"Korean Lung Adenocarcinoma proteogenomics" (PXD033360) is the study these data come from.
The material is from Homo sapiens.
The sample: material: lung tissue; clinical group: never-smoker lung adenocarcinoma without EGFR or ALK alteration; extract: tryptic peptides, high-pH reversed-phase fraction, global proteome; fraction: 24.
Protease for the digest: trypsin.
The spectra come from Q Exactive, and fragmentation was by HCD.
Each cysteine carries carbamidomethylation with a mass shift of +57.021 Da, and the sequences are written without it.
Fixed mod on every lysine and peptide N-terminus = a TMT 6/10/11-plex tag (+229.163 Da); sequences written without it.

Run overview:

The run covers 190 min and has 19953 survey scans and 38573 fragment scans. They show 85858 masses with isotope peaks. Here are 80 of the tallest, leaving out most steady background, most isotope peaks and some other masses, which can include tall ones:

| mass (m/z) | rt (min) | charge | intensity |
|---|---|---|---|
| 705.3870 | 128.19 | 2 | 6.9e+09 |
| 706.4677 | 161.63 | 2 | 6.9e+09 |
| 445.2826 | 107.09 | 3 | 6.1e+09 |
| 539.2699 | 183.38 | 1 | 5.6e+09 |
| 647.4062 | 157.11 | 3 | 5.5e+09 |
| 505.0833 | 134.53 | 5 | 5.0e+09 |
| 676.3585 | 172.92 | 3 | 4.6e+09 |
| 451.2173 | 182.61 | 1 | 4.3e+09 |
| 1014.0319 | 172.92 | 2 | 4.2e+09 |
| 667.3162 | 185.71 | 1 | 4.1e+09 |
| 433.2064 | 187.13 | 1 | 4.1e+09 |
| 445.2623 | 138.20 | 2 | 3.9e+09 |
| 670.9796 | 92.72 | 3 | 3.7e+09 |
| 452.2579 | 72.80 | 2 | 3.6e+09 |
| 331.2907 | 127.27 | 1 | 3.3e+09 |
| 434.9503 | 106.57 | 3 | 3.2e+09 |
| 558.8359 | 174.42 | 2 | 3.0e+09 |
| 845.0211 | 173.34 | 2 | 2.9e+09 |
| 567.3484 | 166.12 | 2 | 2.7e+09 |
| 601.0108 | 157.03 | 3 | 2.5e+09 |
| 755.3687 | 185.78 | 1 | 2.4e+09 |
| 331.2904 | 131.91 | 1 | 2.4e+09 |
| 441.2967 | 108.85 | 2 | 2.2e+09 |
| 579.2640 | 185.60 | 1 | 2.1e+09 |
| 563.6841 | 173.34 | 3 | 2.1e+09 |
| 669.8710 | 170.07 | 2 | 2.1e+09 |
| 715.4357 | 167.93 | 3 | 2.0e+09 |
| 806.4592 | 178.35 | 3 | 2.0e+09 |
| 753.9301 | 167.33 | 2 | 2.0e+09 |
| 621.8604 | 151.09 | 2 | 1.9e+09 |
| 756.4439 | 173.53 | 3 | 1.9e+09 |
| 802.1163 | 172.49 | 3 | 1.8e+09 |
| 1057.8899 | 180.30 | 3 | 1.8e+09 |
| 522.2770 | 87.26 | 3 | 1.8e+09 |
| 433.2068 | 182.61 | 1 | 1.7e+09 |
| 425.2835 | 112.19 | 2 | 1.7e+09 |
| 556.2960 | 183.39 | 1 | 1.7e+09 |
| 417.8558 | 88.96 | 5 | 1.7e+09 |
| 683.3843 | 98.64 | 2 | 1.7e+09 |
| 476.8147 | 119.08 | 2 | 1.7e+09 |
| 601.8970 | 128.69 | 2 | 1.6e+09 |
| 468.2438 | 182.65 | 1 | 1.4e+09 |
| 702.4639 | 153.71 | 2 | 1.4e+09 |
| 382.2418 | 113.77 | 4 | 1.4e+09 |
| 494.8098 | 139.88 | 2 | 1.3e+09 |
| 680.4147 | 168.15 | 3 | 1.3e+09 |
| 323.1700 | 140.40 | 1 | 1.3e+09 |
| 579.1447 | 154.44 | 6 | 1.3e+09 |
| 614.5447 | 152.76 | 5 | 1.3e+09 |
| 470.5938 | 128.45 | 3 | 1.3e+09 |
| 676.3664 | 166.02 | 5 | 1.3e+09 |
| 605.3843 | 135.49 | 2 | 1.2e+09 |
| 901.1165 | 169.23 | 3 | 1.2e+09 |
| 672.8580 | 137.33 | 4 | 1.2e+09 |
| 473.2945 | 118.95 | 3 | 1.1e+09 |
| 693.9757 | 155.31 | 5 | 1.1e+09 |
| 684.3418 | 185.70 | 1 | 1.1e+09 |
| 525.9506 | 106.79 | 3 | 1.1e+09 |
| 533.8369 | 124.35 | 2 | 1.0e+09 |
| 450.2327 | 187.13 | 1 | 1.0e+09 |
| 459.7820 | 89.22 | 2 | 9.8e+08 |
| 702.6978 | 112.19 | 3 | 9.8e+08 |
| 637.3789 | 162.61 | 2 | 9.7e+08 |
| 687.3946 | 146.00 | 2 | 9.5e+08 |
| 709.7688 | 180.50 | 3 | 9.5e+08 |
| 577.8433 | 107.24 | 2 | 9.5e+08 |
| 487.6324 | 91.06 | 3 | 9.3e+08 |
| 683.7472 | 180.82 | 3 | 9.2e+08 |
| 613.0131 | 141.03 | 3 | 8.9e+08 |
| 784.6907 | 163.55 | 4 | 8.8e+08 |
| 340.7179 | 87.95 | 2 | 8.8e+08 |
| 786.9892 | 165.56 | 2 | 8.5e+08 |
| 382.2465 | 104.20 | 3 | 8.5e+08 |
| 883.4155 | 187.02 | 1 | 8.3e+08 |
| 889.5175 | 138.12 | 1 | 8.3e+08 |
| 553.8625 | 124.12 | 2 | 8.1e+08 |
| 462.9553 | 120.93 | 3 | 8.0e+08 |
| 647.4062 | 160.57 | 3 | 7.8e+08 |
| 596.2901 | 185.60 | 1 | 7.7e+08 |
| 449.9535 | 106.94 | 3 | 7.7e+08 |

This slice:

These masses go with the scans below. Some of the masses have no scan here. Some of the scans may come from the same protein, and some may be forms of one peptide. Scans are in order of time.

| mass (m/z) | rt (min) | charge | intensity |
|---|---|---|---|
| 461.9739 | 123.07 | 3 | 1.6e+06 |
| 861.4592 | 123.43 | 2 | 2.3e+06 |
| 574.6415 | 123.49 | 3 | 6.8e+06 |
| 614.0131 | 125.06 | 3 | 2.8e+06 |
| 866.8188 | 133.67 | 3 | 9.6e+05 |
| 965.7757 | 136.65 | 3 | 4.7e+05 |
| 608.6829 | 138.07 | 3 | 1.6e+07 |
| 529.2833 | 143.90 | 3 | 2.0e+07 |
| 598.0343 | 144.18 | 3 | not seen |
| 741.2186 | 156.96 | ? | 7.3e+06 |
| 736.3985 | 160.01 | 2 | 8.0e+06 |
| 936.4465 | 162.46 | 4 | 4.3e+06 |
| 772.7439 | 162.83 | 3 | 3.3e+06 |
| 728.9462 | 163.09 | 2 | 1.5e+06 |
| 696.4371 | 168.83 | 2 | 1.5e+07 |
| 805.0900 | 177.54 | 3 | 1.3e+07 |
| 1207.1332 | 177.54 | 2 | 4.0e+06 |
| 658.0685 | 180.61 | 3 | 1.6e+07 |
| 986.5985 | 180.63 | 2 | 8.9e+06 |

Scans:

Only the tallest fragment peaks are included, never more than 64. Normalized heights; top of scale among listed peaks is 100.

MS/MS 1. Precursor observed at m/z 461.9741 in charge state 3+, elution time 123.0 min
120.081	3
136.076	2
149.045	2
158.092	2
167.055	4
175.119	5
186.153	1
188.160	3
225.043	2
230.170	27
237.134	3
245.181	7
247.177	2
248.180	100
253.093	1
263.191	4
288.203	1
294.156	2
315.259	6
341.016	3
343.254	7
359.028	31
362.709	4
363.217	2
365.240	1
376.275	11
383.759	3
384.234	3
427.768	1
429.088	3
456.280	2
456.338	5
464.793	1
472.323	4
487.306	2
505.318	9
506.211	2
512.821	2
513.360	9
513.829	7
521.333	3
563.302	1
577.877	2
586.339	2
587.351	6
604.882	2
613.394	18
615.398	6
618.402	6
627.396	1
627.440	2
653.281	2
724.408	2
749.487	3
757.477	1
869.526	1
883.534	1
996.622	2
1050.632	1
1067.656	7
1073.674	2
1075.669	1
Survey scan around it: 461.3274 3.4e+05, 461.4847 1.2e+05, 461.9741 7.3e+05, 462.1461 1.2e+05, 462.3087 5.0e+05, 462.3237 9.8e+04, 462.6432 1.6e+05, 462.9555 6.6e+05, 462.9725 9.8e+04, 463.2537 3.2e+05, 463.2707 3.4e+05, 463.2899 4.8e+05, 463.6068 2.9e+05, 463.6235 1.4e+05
Fragment annotation: 376.275: y_1; 505.318: y_2; 618.402: y_3; 464.793: y_6^2; 521.333: y_7^2; 343.254: b_1; 456.338: b_2; 513.360: b_3; 383.759: b_5^2; 487.306: y_2-H2O; 757.477: y_4-NH3; 427.768: y_5-NH3^2; 456.280: y_6-NH3^2; 512.821: y_7-NH3^2; 749.487: b_5-NH3; 315.259: a_1; 230.170: cleaved tag
Peptide candidates:
1. ILGPRLEK: secure
Protein: Thioredoxin, mitochondrial (TXN2, Q99757)

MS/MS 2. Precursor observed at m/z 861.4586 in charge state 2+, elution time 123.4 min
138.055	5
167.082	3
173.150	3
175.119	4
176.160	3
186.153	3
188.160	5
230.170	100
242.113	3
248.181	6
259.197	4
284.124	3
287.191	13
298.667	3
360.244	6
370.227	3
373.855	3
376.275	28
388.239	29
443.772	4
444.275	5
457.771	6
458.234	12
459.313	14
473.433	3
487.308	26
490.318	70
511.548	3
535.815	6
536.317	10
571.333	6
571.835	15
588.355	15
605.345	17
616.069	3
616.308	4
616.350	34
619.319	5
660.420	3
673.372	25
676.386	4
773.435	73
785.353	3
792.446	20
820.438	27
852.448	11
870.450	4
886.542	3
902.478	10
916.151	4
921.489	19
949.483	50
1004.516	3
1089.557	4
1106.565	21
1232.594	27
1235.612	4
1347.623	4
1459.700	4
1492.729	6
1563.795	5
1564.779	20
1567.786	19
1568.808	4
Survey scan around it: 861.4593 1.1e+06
Fragment annotation: 376.275: y_1; 490.318: y_2; 605.345: y_3; 676.386: y_4; 773.435: y_5; 902.478: y_6; 1106.565: y_8; 1235.612: y_9; 287.191: b_1; 388.239: b_2; 487.308: b_3; 616.350: b_4; 673.372: b_5; 820.438: b_6; 949.483: b_7; 1232.594: b_10; 370.227: b_2-H2O; 259.197: a_1; 360.244: a_2; 459.313: a_3; 588.355: a_4; 792.446: a_6; 921.489: a_7; 852.448: parent-H2O^2; 284.124: internal PAD; 230.170: cleaved tag
Peptide candidates:
1. GTVEGFEPADNK: secure
Protein: Signal recognition particle 14 kDa protein (SRP14, P37108)

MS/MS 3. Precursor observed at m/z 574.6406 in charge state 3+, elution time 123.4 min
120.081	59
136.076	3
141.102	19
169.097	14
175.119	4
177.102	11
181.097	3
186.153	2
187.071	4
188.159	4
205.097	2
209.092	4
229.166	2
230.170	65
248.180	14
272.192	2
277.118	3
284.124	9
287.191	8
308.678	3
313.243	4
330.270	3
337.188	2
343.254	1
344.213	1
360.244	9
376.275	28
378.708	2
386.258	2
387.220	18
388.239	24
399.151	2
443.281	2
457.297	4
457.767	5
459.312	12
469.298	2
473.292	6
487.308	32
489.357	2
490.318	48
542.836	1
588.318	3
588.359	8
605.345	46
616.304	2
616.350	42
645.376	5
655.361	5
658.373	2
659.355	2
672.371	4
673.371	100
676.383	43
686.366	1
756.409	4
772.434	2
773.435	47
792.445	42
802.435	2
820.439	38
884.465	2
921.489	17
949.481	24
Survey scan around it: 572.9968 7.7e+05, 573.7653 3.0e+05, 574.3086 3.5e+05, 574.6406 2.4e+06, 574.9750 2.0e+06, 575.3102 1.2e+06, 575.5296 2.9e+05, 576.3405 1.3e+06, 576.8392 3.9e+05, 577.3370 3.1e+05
Same neutral mass as scan 2, in a different charge state and at about the same time. Recurring here: scan 2's b_5, b_6, b_7, y_1, y_2, y_3, y_4 and y_5.
Fragment annotation: 376.275: y_1; 490.318: y_2; 605.345: y_3; 676.383: y_4; 773.435: y_5; 387.220: y_5^2; 287.191: b_1; 388.239: b_2; 487.308: b_3; 616.350: b_4; 673.371: b_5; 820.439: b_6; 949.481: b_7; 473.292: y_2-NH3; 588.318: y_3-NH3; 658.373: y_4-H2O; 659.355: y_4-NH3; 756.409: y_5-NH3; 378.708: y_5-NH3^2; 884.465: y_6-H2O; 469.298: b_3-H2O; 655.361: b_5-H2O; 802.435: b_6-H2O; 360.244: a_2; 459.312: a_3; 645.376: a_5; 792.445: a_6; 921.489: a_7; 141.102: internal PA-CO; 169.097: internal PA; 177.102: internal GF-CO; 187.071: internal EG; 205.097: internal GF; 277.118: internal FE; 284.124: internal PAD; 120.081: immonium F; 230.170: cleaved tag
Peptide candidates:
1. GTVEGFEPADNK: secure
Protein: Signal recognition particle 14 kDa protein (SRP14, P37108)

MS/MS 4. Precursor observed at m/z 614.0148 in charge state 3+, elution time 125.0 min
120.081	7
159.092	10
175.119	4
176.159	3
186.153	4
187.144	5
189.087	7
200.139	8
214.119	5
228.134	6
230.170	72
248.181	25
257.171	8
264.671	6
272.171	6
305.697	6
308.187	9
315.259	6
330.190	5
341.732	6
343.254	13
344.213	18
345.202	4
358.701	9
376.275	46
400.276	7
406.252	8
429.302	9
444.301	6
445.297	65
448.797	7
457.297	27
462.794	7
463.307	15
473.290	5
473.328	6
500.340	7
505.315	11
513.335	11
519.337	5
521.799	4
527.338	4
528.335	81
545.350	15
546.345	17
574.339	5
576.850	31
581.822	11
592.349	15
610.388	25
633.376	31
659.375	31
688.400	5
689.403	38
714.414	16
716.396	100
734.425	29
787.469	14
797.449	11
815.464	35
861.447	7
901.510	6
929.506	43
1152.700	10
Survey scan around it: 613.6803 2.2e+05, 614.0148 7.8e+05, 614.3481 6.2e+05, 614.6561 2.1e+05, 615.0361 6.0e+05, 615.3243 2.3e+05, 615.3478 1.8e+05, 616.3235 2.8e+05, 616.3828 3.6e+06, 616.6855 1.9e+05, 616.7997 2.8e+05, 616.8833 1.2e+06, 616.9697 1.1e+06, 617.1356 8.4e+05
Fragment annotation: 376.275: y_1; 513.335: y_2; 257.171: y_2^2; 610.388: y_3; 305.697: y_3^2; 400.276: b_2; 528.335: b_3; 714.414: b_4; 861.447: b_5; 797.449: b_5-CH4SO; 500.340: a_3; 159.092: immonium W; 230.170: cleaved tag
Peptide candidates:
1. VAQWM[+15.9949]IQQPHK: secure
Protein: Adenosine kinase (ADK, P55263)

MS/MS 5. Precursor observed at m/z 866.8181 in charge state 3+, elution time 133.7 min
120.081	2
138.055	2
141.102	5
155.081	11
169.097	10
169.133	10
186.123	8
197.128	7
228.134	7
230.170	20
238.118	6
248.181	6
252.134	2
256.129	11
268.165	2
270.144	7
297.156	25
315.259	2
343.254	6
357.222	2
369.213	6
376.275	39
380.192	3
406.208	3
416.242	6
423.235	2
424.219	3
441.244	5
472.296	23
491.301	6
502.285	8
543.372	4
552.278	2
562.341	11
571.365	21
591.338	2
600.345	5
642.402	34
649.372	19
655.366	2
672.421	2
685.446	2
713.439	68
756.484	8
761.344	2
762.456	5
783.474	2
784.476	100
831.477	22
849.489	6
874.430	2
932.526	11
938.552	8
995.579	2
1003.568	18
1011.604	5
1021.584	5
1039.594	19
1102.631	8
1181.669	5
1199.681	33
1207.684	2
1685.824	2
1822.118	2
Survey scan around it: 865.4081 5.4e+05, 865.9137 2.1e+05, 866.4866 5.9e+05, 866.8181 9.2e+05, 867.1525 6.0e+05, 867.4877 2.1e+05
Fragment annotation: 376.275: y_1; 491.301: y_2; 562.341: y_3; 649.372: y_4; 762.456: y_5; 849.489: y_6; 343.254: b_1; 472.296: b_2; 571.365: b_3; 642.402: b_4; 713.439: b_5; 784.476: b_6; 938.552: b_8; 1039.594: b_9; 1207.684: b_11; 831.477: y_6-H2O; 416.242: y_6-H2O^2; 932.526: y_7-CH4SO; 1003.568: y_8-CH4SO; 1102.631: y_9-CH4SO; 1199.681: y_10-CH4SO; 1021.584: b_9-H2O; 315.259: a_1; 543.372: a_3; 685.446: a_5; 756.484: a_6; 1011.604: a_9; 141.102: internal AP-CO; 155.081: internal PG; 169.097: internal AP; 169.133: internal PV-CO; 197.128: internal PV; 238.118: internal PGT-H2O; 252.134: internal TPA-H2O; 256.129: internal PGT; 268.165: internal PVA; 270.144: internal TPA; 297.156: internal PAQ; 424.219: internal PGTPA; 552.278: internal PGTPAQ; 230.170: cleaved tag
Peptide candidates:
1. LEVAAAPGTPAQPVAM[+15.9949]SLSADK: probable
Protein: COMM domain-containing protein 4 (COMMD4, Q9H0A8)

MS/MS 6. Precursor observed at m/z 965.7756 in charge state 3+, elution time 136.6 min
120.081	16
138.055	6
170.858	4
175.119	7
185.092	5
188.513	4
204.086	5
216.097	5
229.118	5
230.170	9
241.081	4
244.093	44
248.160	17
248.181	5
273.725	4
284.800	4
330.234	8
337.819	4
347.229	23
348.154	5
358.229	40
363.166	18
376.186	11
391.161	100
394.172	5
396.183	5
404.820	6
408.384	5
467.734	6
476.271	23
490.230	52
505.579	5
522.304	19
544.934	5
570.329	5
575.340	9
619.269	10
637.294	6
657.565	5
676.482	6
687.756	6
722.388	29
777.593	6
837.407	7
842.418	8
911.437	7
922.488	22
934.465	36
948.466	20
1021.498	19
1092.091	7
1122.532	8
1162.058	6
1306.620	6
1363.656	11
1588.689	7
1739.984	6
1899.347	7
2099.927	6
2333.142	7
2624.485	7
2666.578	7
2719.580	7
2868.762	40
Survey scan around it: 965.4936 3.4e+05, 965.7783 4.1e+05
Fragment annotation: 175.119: y_1; 522.304: y_4; 722.388: y_6; 837.407: y_7; 934.465: y_8; 467.734: y_8^2; 1021.498: y_9; 1122.532: y_10; 1306.620: y_12; 1363.656: y_13; 358.229: b_1; 842.418: b_6; 1588.689: b_13; 911.437: b_7-H2O; 330.234: a_1; 120.081: immonium F; 230.170: cleaved tag
Peptide candidates:
1. QPNEGSSSQEEEGPSTSPDAESLFR at M+1: probable
Protein: Melanoma-associated antigen 4 (MAGEA4, P43358)

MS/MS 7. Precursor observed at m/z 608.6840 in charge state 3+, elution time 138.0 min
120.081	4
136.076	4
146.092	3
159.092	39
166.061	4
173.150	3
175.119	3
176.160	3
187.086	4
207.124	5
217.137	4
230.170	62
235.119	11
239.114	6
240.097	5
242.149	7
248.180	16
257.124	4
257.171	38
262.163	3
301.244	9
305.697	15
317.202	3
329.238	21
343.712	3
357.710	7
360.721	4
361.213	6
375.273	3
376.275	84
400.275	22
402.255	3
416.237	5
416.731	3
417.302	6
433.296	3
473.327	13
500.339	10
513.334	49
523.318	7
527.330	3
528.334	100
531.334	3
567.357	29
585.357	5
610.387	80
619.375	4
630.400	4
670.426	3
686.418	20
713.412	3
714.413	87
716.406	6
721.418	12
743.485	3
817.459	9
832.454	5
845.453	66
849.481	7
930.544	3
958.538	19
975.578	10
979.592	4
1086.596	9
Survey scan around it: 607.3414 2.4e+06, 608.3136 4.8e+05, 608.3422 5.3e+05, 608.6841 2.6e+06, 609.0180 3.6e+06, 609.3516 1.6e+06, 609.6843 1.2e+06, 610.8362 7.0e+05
Relative to scan 4, the neutral mass is about 15.99 Da lighter. Shared peaks include scan 4's b_2, b_3, b_4, y_1, y_2, y_2^2, y_3 and y_3^2. Shifted by that mass: scan 4's b_5 to 845.453.
Fragment annotation: 376.275: y_1; 513.334: y_2; 257.171: y_2^2; 610.387: y_3; 305.697: y_3^2; 979.592: y_6; 329.238: b_1; 400.275: b_2; 528.334: b_3; 714.413: b_4; 845.453: b_5; 958.538: b_6; 1086.596: b_7; 721.418: y_4-NH3; 361.213: y_4-NH3^2; 849.481: y_5-NH3; 301.244: a_1; 500.339: a_3; 686.418: a_4; 817.459: a_5; 930.544: a_6; 207.124: internal PH-CO; 235.119: internal PH; 242.149: internal IQ; 257.124: internal QQ; 159.092: immonium W; 230.170: cleaved tag
Peptide candidates:
1. VAQWMIQQPHK: secure
Protein: Adenosine kinase (ADK, P55263)

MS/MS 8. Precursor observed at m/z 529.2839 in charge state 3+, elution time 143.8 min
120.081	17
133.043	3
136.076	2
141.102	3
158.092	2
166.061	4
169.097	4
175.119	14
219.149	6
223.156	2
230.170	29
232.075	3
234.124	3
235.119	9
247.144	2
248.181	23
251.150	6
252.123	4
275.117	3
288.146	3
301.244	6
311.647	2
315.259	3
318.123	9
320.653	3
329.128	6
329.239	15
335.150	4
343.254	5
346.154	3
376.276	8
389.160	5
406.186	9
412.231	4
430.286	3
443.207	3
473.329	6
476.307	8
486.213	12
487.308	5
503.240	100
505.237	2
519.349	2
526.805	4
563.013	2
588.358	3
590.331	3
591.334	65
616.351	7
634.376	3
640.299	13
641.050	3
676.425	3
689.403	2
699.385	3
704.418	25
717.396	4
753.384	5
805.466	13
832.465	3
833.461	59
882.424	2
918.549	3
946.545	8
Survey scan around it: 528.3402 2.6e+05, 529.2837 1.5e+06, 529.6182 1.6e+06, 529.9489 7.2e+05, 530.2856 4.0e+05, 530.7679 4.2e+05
Fragment annotation: 175.119: y_1; 335.150: y_2; 406.186: y_3; 503.240: y_4; 252.123: y_4^2; 640.299: y_5; 320.653: y_5^2; 753.384: y_6; 882.424: y_7; 329.239: b_1; 476.307: b_2; 591.334: b_3; 704.418: b_4; 833.461: b_5; 946.545: b_6; 158.092: y_1-NH3; 318.123: y_2-NH3; 389.160: y_3-NH3; 486.213: y_4-NH3; 301.244: a_1; 676.425: a_4; 805.466: a_5; 918.549: a_6; 141.102: internal PA-CO; 169.097: internal PA; 223.156: internal LH-CO; 232.075: internal AC; 235.119: internal HP; 251.150: internal LH; 329.128: internal PAC; 120.081: immonium F; 133.043: immonium C(cam); 230.170: cleaved tag
Peptide candidates:
1. VFDLELHPACR: secure
Protein: Procollagen C-endopeptidase enhancer 1 (PCOLCE, Q15113)

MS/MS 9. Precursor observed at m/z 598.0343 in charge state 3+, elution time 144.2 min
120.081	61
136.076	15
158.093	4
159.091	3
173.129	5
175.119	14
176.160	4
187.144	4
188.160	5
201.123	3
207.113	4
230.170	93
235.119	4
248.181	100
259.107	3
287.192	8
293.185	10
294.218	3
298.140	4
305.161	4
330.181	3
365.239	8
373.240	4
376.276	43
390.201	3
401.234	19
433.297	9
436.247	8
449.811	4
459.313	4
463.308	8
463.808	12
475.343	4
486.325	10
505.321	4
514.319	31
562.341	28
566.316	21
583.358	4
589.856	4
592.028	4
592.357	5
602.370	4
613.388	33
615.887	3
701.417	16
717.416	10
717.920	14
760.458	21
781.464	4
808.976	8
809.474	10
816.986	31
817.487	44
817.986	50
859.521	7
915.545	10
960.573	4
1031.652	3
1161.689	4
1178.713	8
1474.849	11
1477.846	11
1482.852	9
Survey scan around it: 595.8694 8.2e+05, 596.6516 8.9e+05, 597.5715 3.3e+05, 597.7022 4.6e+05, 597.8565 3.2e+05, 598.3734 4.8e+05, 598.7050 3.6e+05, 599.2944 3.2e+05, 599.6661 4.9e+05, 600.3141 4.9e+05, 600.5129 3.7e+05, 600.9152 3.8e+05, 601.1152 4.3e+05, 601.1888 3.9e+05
Fragment annotation: 376.276: y_1; 505.321: y_2; 562.341: y_3; 1031.652: y_7; 1178.713: y_8; 589.856: y_8^2; 287.192: b_1; 401.234: b_2; 514.319: b_3; 613.388: b_4; 760.458: b_5; 859.521: b_6; 960.573: b_7; 701.417: y_4-NH3; 915.545: y_6-NH3; 1161.689: y_8-NH3; 373.240: a_2; 486.325: a_3; 592.028: parent-NH3^3; 120.081: immonium F; 230.170: cleaved tag
Peptide candidates:
1. GNIVFVTLRGEK at M+1: secure
Protein: WD repeat-containing protein 3 (WDR3, Q9UNX4)

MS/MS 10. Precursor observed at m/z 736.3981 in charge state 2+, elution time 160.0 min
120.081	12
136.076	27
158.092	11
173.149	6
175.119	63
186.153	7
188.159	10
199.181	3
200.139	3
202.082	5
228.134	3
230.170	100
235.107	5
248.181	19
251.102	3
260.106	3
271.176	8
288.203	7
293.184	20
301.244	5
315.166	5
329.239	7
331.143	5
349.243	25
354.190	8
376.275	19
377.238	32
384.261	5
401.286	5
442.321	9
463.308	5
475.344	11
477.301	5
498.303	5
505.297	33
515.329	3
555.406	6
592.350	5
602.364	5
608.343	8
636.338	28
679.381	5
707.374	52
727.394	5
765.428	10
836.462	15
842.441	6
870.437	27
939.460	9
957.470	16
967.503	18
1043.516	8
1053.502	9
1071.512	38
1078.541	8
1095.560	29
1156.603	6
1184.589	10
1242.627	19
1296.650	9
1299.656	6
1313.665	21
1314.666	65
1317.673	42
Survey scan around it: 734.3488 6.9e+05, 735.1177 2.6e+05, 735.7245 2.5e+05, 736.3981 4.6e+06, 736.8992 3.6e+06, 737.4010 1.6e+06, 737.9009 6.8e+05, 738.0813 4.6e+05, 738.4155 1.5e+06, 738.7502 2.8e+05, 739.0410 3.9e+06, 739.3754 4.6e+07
Fragment annotation: 175.119: y_1; 288.203: y_2; 401.286: y_3; 515.329: y_4; 602.364: y_5; 765.428: y_6; 836.462: y_7; 967.503: y_8; 1095.560: y_9; 377.238: b_1; 505.297: b_2; 636.338: b_3; 707.374: b_4; 870.437: b_5; 957.470: b_6; 1071.512: b_7; 1184.589: b_8; 158.092: y_1-NH3; 271.176: y_2-NH3; 384.261: y_3-NH3; 498.303: y_4-NH3; 1078.541: y_9-NH3; 939.460: b_6-H2O; 1053.502: b_7-H2O; 349.243: a_1; 477.301: a_2; 608.343: a_3; 679.381: a_4; 842.441: a_5; 1043.516: a_7; 1156.603: a_8; 727.394: parent-H2O^2; 200.139: internal NL-CO; 202.082: internal SN; 228.134: internal NL; 235.107: internal AY; 251.102: internal YS; 260.106: internal QM; 315.166: internal SNL; 331.143: internal QMA; 120.081: immonium F; 136.076: immonium Y; 230.170: cleaved tag
Peptide candidates:
1. FQMAYSNLLR: secure
Protein: Signal recognition particle 14 kDa protein (SRP14, P37108)

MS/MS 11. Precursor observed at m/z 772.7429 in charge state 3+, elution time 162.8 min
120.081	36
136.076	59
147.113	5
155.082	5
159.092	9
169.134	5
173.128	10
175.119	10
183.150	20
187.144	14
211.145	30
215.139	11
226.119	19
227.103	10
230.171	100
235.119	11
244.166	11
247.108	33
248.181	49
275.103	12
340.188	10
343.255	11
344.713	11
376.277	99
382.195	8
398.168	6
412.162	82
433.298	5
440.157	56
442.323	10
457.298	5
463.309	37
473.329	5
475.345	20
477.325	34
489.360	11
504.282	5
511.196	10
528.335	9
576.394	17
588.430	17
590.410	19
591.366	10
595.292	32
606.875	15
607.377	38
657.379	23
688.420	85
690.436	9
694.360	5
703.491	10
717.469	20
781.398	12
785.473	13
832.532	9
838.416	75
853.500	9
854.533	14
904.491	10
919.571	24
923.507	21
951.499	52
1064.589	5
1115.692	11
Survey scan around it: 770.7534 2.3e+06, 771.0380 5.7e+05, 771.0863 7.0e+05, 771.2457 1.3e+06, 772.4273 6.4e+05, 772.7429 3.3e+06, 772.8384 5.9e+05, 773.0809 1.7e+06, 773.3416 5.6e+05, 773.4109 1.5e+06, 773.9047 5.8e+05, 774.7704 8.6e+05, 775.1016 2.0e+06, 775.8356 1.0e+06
Fragment annotation: 376.277: y_1; 463.309: y_2; 591.366: y_3; 688.420: y_4; 344.713: y_4^2; 904.491: y_6; 595.292: b_3; 694.360: b_4; 781.398: b_5; 838.416: b_6; 951.499: b_7; 1064.589: b_8; 923.507: a_7; 136.076: immonium Y; 230.171: cleaved tag
Peptide candidates:
1. YSDVSGLLANYTDPQSK: secure
Protein: INO80 complex subunit C (INO80C, Q6PI98)

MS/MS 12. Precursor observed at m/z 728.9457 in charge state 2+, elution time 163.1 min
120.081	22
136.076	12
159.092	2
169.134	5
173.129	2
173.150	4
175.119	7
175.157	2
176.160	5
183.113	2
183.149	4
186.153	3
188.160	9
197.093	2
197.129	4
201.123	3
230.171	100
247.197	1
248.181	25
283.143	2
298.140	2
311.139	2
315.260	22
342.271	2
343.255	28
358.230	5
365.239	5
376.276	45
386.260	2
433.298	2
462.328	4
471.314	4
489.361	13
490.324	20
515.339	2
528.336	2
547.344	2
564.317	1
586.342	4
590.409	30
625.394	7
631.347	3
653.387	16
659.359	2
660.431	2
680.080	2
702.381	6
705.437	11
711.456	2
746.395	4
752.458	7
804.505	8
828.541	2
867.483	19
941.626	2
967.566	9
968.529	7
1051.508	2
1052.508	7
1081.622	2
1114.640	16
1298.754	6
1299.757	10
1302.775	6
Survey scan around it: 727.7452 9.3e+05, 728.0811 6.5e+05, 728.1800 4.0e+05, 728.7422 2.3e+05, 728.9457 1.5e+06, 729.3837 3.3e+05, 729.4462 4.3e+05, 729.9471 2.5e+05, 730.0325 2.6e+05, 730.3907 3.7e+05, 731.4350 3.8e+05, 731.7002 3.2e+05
Fragment annotation: 376.276: y_1; 489.361: y_2; 590.409: y_3; 705.437: y_4; 804.505: y_5; 967.566: y_6; 1114.640: y_7; 343.255: b_1; 490.324: b_2; 653.387: b_3; 752.458: b_4; 867.483: b_5; 968.529: b_6; 1081.622: b_7; 315.260: a_1; 462.328: a_2; 625.394: a_3; 283.143: internal FY-CO; 311.139: internal FY; 120.081: immonium F; 136.076: immonium Y; 230.171: cleaved tag
Peptide candidates:
1. IFYVDTLK: secure
Protein: WD repeat-containing protein 3 (WDR3, Q9UNX4)

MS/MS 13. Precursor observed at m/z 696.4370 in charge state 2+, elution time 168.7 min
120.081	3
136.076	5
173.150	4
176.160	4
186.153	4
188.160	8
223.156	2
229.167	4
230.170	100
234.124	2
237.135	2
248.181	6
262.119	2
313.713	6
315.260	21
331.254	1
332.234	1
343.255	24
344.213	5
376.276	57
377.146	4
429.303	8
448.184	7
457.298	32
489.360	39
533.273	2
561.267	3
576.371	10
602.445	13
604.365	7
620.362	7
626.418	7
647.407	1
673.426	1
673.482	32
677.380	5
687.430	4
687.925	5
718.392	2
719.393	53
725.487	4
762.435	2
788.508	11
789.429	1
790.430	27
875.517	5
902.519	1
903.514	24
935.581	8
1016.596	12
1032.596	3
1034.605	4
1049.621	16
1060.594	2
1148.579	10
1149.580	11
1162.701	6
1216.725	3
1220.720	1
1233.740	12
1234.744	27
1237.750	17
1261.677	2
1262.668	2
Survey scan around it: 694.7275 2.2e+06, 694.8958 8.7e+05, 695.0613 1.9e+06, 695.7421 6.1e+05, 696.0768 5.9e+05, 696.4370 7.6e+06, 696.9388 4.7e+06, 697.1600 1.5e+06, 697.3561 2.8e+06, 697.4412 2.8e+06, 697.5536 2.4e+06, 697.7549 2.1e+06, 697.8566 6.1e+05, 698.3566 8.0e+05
Fragment annotation: 376.276: y_1; 489.360: y_2; 602.445: y_3; 673.482: y_4; 788.508: y_5; 935.581: y_6; 1049.621: y_7; 343.255: b_1; 457.298: b_2; 604.365: b_3; 719.393: b_4; 790.430: b_5; 903.514: b_6; 1016.596: b_7; 1032.596: y_7-NH3; 315.260: a_1; 429.303: a_2; 576.371: a_3; 762.435: a_5; 875.517: a_6; 687.430: parent-H2O^2; 687.925: parent-NH3^2; 234.124: internal NF-CO; 262.119: internal NF; 377.146: internal NFD; 448.184: internal NFDA; 120.081: immonium F; 230.170: cleaved tag
Peptide candidates:
1. INFDALLK: secure
Protein: Bax inhibitor 1 (TMBIM6, P55061)

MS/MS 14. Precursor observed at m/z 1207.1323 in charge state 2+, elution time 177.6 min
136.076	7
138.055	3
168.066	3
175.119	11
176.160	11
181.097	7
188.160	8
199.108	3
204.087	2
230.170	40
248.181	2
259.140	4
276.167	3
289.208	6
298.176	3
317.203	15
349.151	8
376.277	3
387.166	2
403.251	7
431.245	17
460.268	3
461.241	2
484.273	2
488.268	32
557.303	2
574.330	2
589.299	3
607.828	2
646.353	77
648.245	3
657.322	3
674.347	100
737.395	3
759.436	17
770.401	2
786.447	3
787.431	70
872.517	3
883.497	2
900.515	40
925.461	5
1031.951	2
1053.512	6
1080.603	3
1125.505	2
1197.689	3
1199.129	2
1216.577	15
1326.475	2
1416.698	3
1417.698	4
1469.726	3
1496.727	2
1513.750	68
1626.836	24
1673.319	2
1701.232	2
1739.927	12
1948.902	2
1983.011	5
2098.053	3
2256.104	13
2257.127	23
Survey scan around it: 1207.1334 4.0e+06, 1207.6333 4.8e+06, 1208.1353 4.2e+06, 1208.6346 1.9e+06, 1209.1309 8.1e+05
Fragment annotation: 175.119: y_1; 276.167: y_2; 574.330: y_5; 737.395: y_6; 925.461: y_8; 1053.512: y_9; 1216.577: y_10; 1416.698: y_12; 1513.750: y_13; 1626.836: y_14; 1739.927: y_15; 1983.011: y_17; 317.203: b_1; 431.245: b_2; 488.268: b_3; 674.347: b_4; 787.431: b_5; 900.515: b_6; 1197.689: b_9; 259.140: y_2-NH3; 557.303: y_5-NH3; 1496.727: y_13-NH3; 657.322: b_4-NH3; 770.401: b_5-NH3; 883.497: b_6-NH3; 1080.603: b_8-H2O; 289.208: a_1; 403.251: a_2; 460.268: a_3; 646.353: a_4; 759.436: a_5; 872.517: a_6; 181.097: internal PT-H2O; 199.108: internal PT; 298.176: internal PTV; 349.151: internal YQG; 461.241: internal PTVY; 589.299: internal PTVYQ; 136.076: immonium Y; 230.170: cleaved tag; 1417.698: y_12 isotope
Peptide candidates:
1. SNGWILPTVYQGMYNAITR: secure
Protein: Aldo-keto reductase family 7 member A3 (AKR7A3, O95154)

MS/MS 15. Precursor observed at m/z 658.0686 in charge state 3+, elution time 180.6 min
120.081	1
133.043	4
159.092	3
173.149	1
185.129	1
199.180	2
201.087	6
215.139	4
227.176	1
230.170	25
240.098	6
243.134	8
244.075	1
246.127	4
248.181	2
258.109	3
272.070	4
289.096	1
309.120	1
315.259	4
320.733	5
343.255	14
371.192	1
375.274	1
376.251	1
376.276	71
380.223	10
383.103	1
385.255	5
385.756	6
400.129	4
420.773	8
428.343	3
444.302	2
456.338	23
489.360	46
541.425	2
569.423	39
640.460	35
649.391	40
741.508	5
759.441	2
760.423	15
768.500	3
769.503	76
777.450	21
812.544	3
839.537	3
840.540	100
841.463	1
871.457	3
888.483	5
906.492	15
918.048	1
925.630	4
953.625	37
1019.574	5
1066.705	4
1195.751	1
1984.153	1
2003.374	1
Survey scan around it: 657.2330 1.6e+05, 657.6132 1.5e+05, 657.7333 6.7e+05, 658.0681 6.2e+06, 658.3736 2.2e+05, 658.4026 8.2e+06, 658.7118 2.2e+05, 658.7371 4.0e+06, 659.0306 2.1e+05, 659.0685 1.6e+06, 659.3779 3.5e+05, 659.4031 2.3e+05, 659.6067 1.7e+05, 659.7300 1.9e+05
Fragment annotation: 376.276: y_1; 489.360: y_2; 649.391: y_3; 777.450: y_4; 906.492: y_5; 1019.574: y_6; 343.255: b_1; 456.338: b_2; 569.423: b_3; 640.460: b_4; 769.503: b_5; 840.540: b_6; 953.625: b_7; 1066.705: b_8; 1195.751: b_9; 759.441: y_4-H2O; 760.423: y_4-NH3; 888.483: y_5-H2O; 315.259: a_1; 428.343: a_2; 541.425: a_3; 741.508: a_5; 812.544: a_6; 925.630: a_7; 185.129: internal LA; 199.180: internal LL-CO; 201.087: internal AE; 215.139: internal LE-CO; 227.176: internal LL; 240.098: internal EQ-H2O; 243.134: internal LE; 258.109: internal EQ; 289.096: internal QC; 371.192: internal LEQ; 133.043: immonium C(cam); 230.170: cleaved tag
Peptide candidates:
1. LLLAEALLEQCLK: secure
Protein: Tetratricopeptide repeat protein 7A (TTC7A, Q9ULT0)

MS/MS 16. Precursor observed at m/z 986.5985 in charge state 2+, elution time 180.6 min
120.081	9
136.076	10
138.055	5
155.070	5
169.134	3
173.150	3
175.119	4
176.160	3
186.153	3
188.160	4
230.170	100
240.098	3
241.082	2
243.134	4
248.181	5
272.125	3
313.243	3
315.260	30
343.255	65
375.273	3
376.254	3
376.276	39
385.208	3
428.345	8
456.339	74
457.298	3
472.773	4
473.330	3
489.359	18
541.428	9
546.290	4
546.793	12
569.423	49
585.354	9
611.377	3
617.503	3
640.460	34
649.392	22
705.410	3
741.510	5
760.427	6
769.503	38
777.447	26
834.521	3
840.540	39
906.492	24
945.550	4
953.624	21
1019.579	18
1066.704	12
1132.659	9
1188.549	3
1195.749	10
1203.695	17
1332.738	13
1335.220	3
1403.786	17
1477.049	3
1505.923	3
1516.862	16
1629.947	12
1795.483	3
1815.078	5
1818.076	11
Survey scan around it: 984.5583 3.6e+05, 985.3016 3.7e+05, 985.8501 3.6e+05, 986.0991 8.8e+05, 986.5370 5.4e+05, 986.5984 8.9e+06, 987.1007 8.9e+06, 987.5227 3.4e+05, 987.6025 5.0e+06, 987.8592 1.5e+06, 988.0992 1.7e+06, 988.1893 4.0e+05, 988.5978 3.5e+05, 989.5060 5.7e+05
The same neutral mass as scan 15, in a different charge state and at about the same time. The peaks in common include that scan's b_8, b_9, y_1, y_2, y_3, y_4, y_5 and y_6.
Fragment annotation: 376.276: y_1; 489.359: y_2; 649.392: y_3; 777.447: y_4; 906.492: y_5; 1019.579: y_6; 1132.659: y_7; 1203.695: y_8; 1332.738: y_9; 1403.786: y_10; 1516.862: y_11; 1629.947: y_12; 343.255: b_1; 456.339: b_2; 569.423: b_3; 640.460: b_4; 769.503: b_5; 840.540: b_6; 953.624: b_7; 1066.704: b_8; 1195.749: b_9; 760.427: y_4-NH3; 315.260: a_1; 428.345: a_2; 541.428: a_3; 741.510: a_5; 243.134: internal LE; 272.125: internal AEA; 385.208: internal LAEA; 230.170: cleaved tag
Peptide candidates:
1. LLLAEALLEQCLK: secure
Protein: Tetratricopeptide repeat protein 7A (TTC7A, Q9ULT0)

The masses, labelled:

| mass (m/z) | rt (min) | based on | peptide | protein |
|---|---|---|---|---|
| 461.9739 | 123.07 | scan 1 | ILGPRLEK | TXN2 |
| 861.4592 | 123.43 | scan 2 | GTVEGFEPADNK | SRP14 |
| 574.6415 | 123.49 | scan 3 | GTVEGFEPADNK | SRP14 |
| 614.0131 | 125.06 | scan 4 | VAQWM[+15.9949]IQQPHK | ADK |
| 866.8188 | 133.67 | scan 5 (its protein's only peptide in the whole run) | LEVAAAPGTPAQPVAM[+15.9949]SLSADK | COMMD4 (rests on one peptide) |
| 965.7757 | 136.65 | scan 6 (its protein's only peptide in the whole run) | QPNEGSSSQEEEGPSTSPDAESLFR at M+1 | MAGEA4 (rests on one peptide) |
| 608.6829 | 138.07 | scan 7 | VAQWMIQQPHK | ADK |
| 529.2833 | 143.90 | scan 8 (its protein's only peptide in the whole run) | VFDLELHPACR | PCOLCE (rests on one peptide) |
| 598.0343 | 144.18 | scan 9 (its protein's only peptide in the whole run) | GNIVFVTLRGEK at M+1 | WDR3 (rests on one peptide) |
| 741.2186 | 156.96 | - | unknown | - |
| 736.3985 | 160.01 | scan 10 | FQMAYSNLLR | SRP14 |
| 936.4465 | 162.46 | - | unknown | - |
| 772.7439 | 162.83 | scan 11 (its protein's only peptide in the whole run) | YSDVSGLLANYTDPQSK | INO80C (rests on one peptide) |
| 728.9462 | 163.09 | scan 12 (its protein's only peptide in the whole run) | IFYVDTLK | WDR3 (rests on one peptide) |
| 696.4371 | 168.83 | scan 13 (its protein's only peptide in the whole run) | INFDALLK | TMBIM6 (rests on one peptide) |
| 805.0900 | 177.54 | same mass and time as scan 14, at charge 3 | SNGWILPTVYQGMYNAITR | AKR7A3 |
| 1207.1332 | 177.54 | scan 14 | SNGWILPTVYQGMYNAITR | AKR7A3 |
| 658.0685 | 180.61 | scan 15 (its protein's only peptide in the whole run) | LLLAEALLEQCLK | TTC7A (rests on one peptide) |
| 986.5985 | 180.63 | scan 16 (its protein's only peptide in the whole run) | LLLAEALLEQCLK | TTC7A (rests on one peptide) |

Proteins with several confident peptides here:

- Scans 2, 3 and 10: 2 peptides of Signal recognition particle 14 kDa protein (SRP14, P37108). These scans cover residues 44-55 and 79-88 of its 136 residues.
- Scans 9 and 12: 2 peptides of WD repeat-containing protein 3 (WDR3, Q9UNX4). These scans cover residues 24-35 and 575-582 of its 943 residues.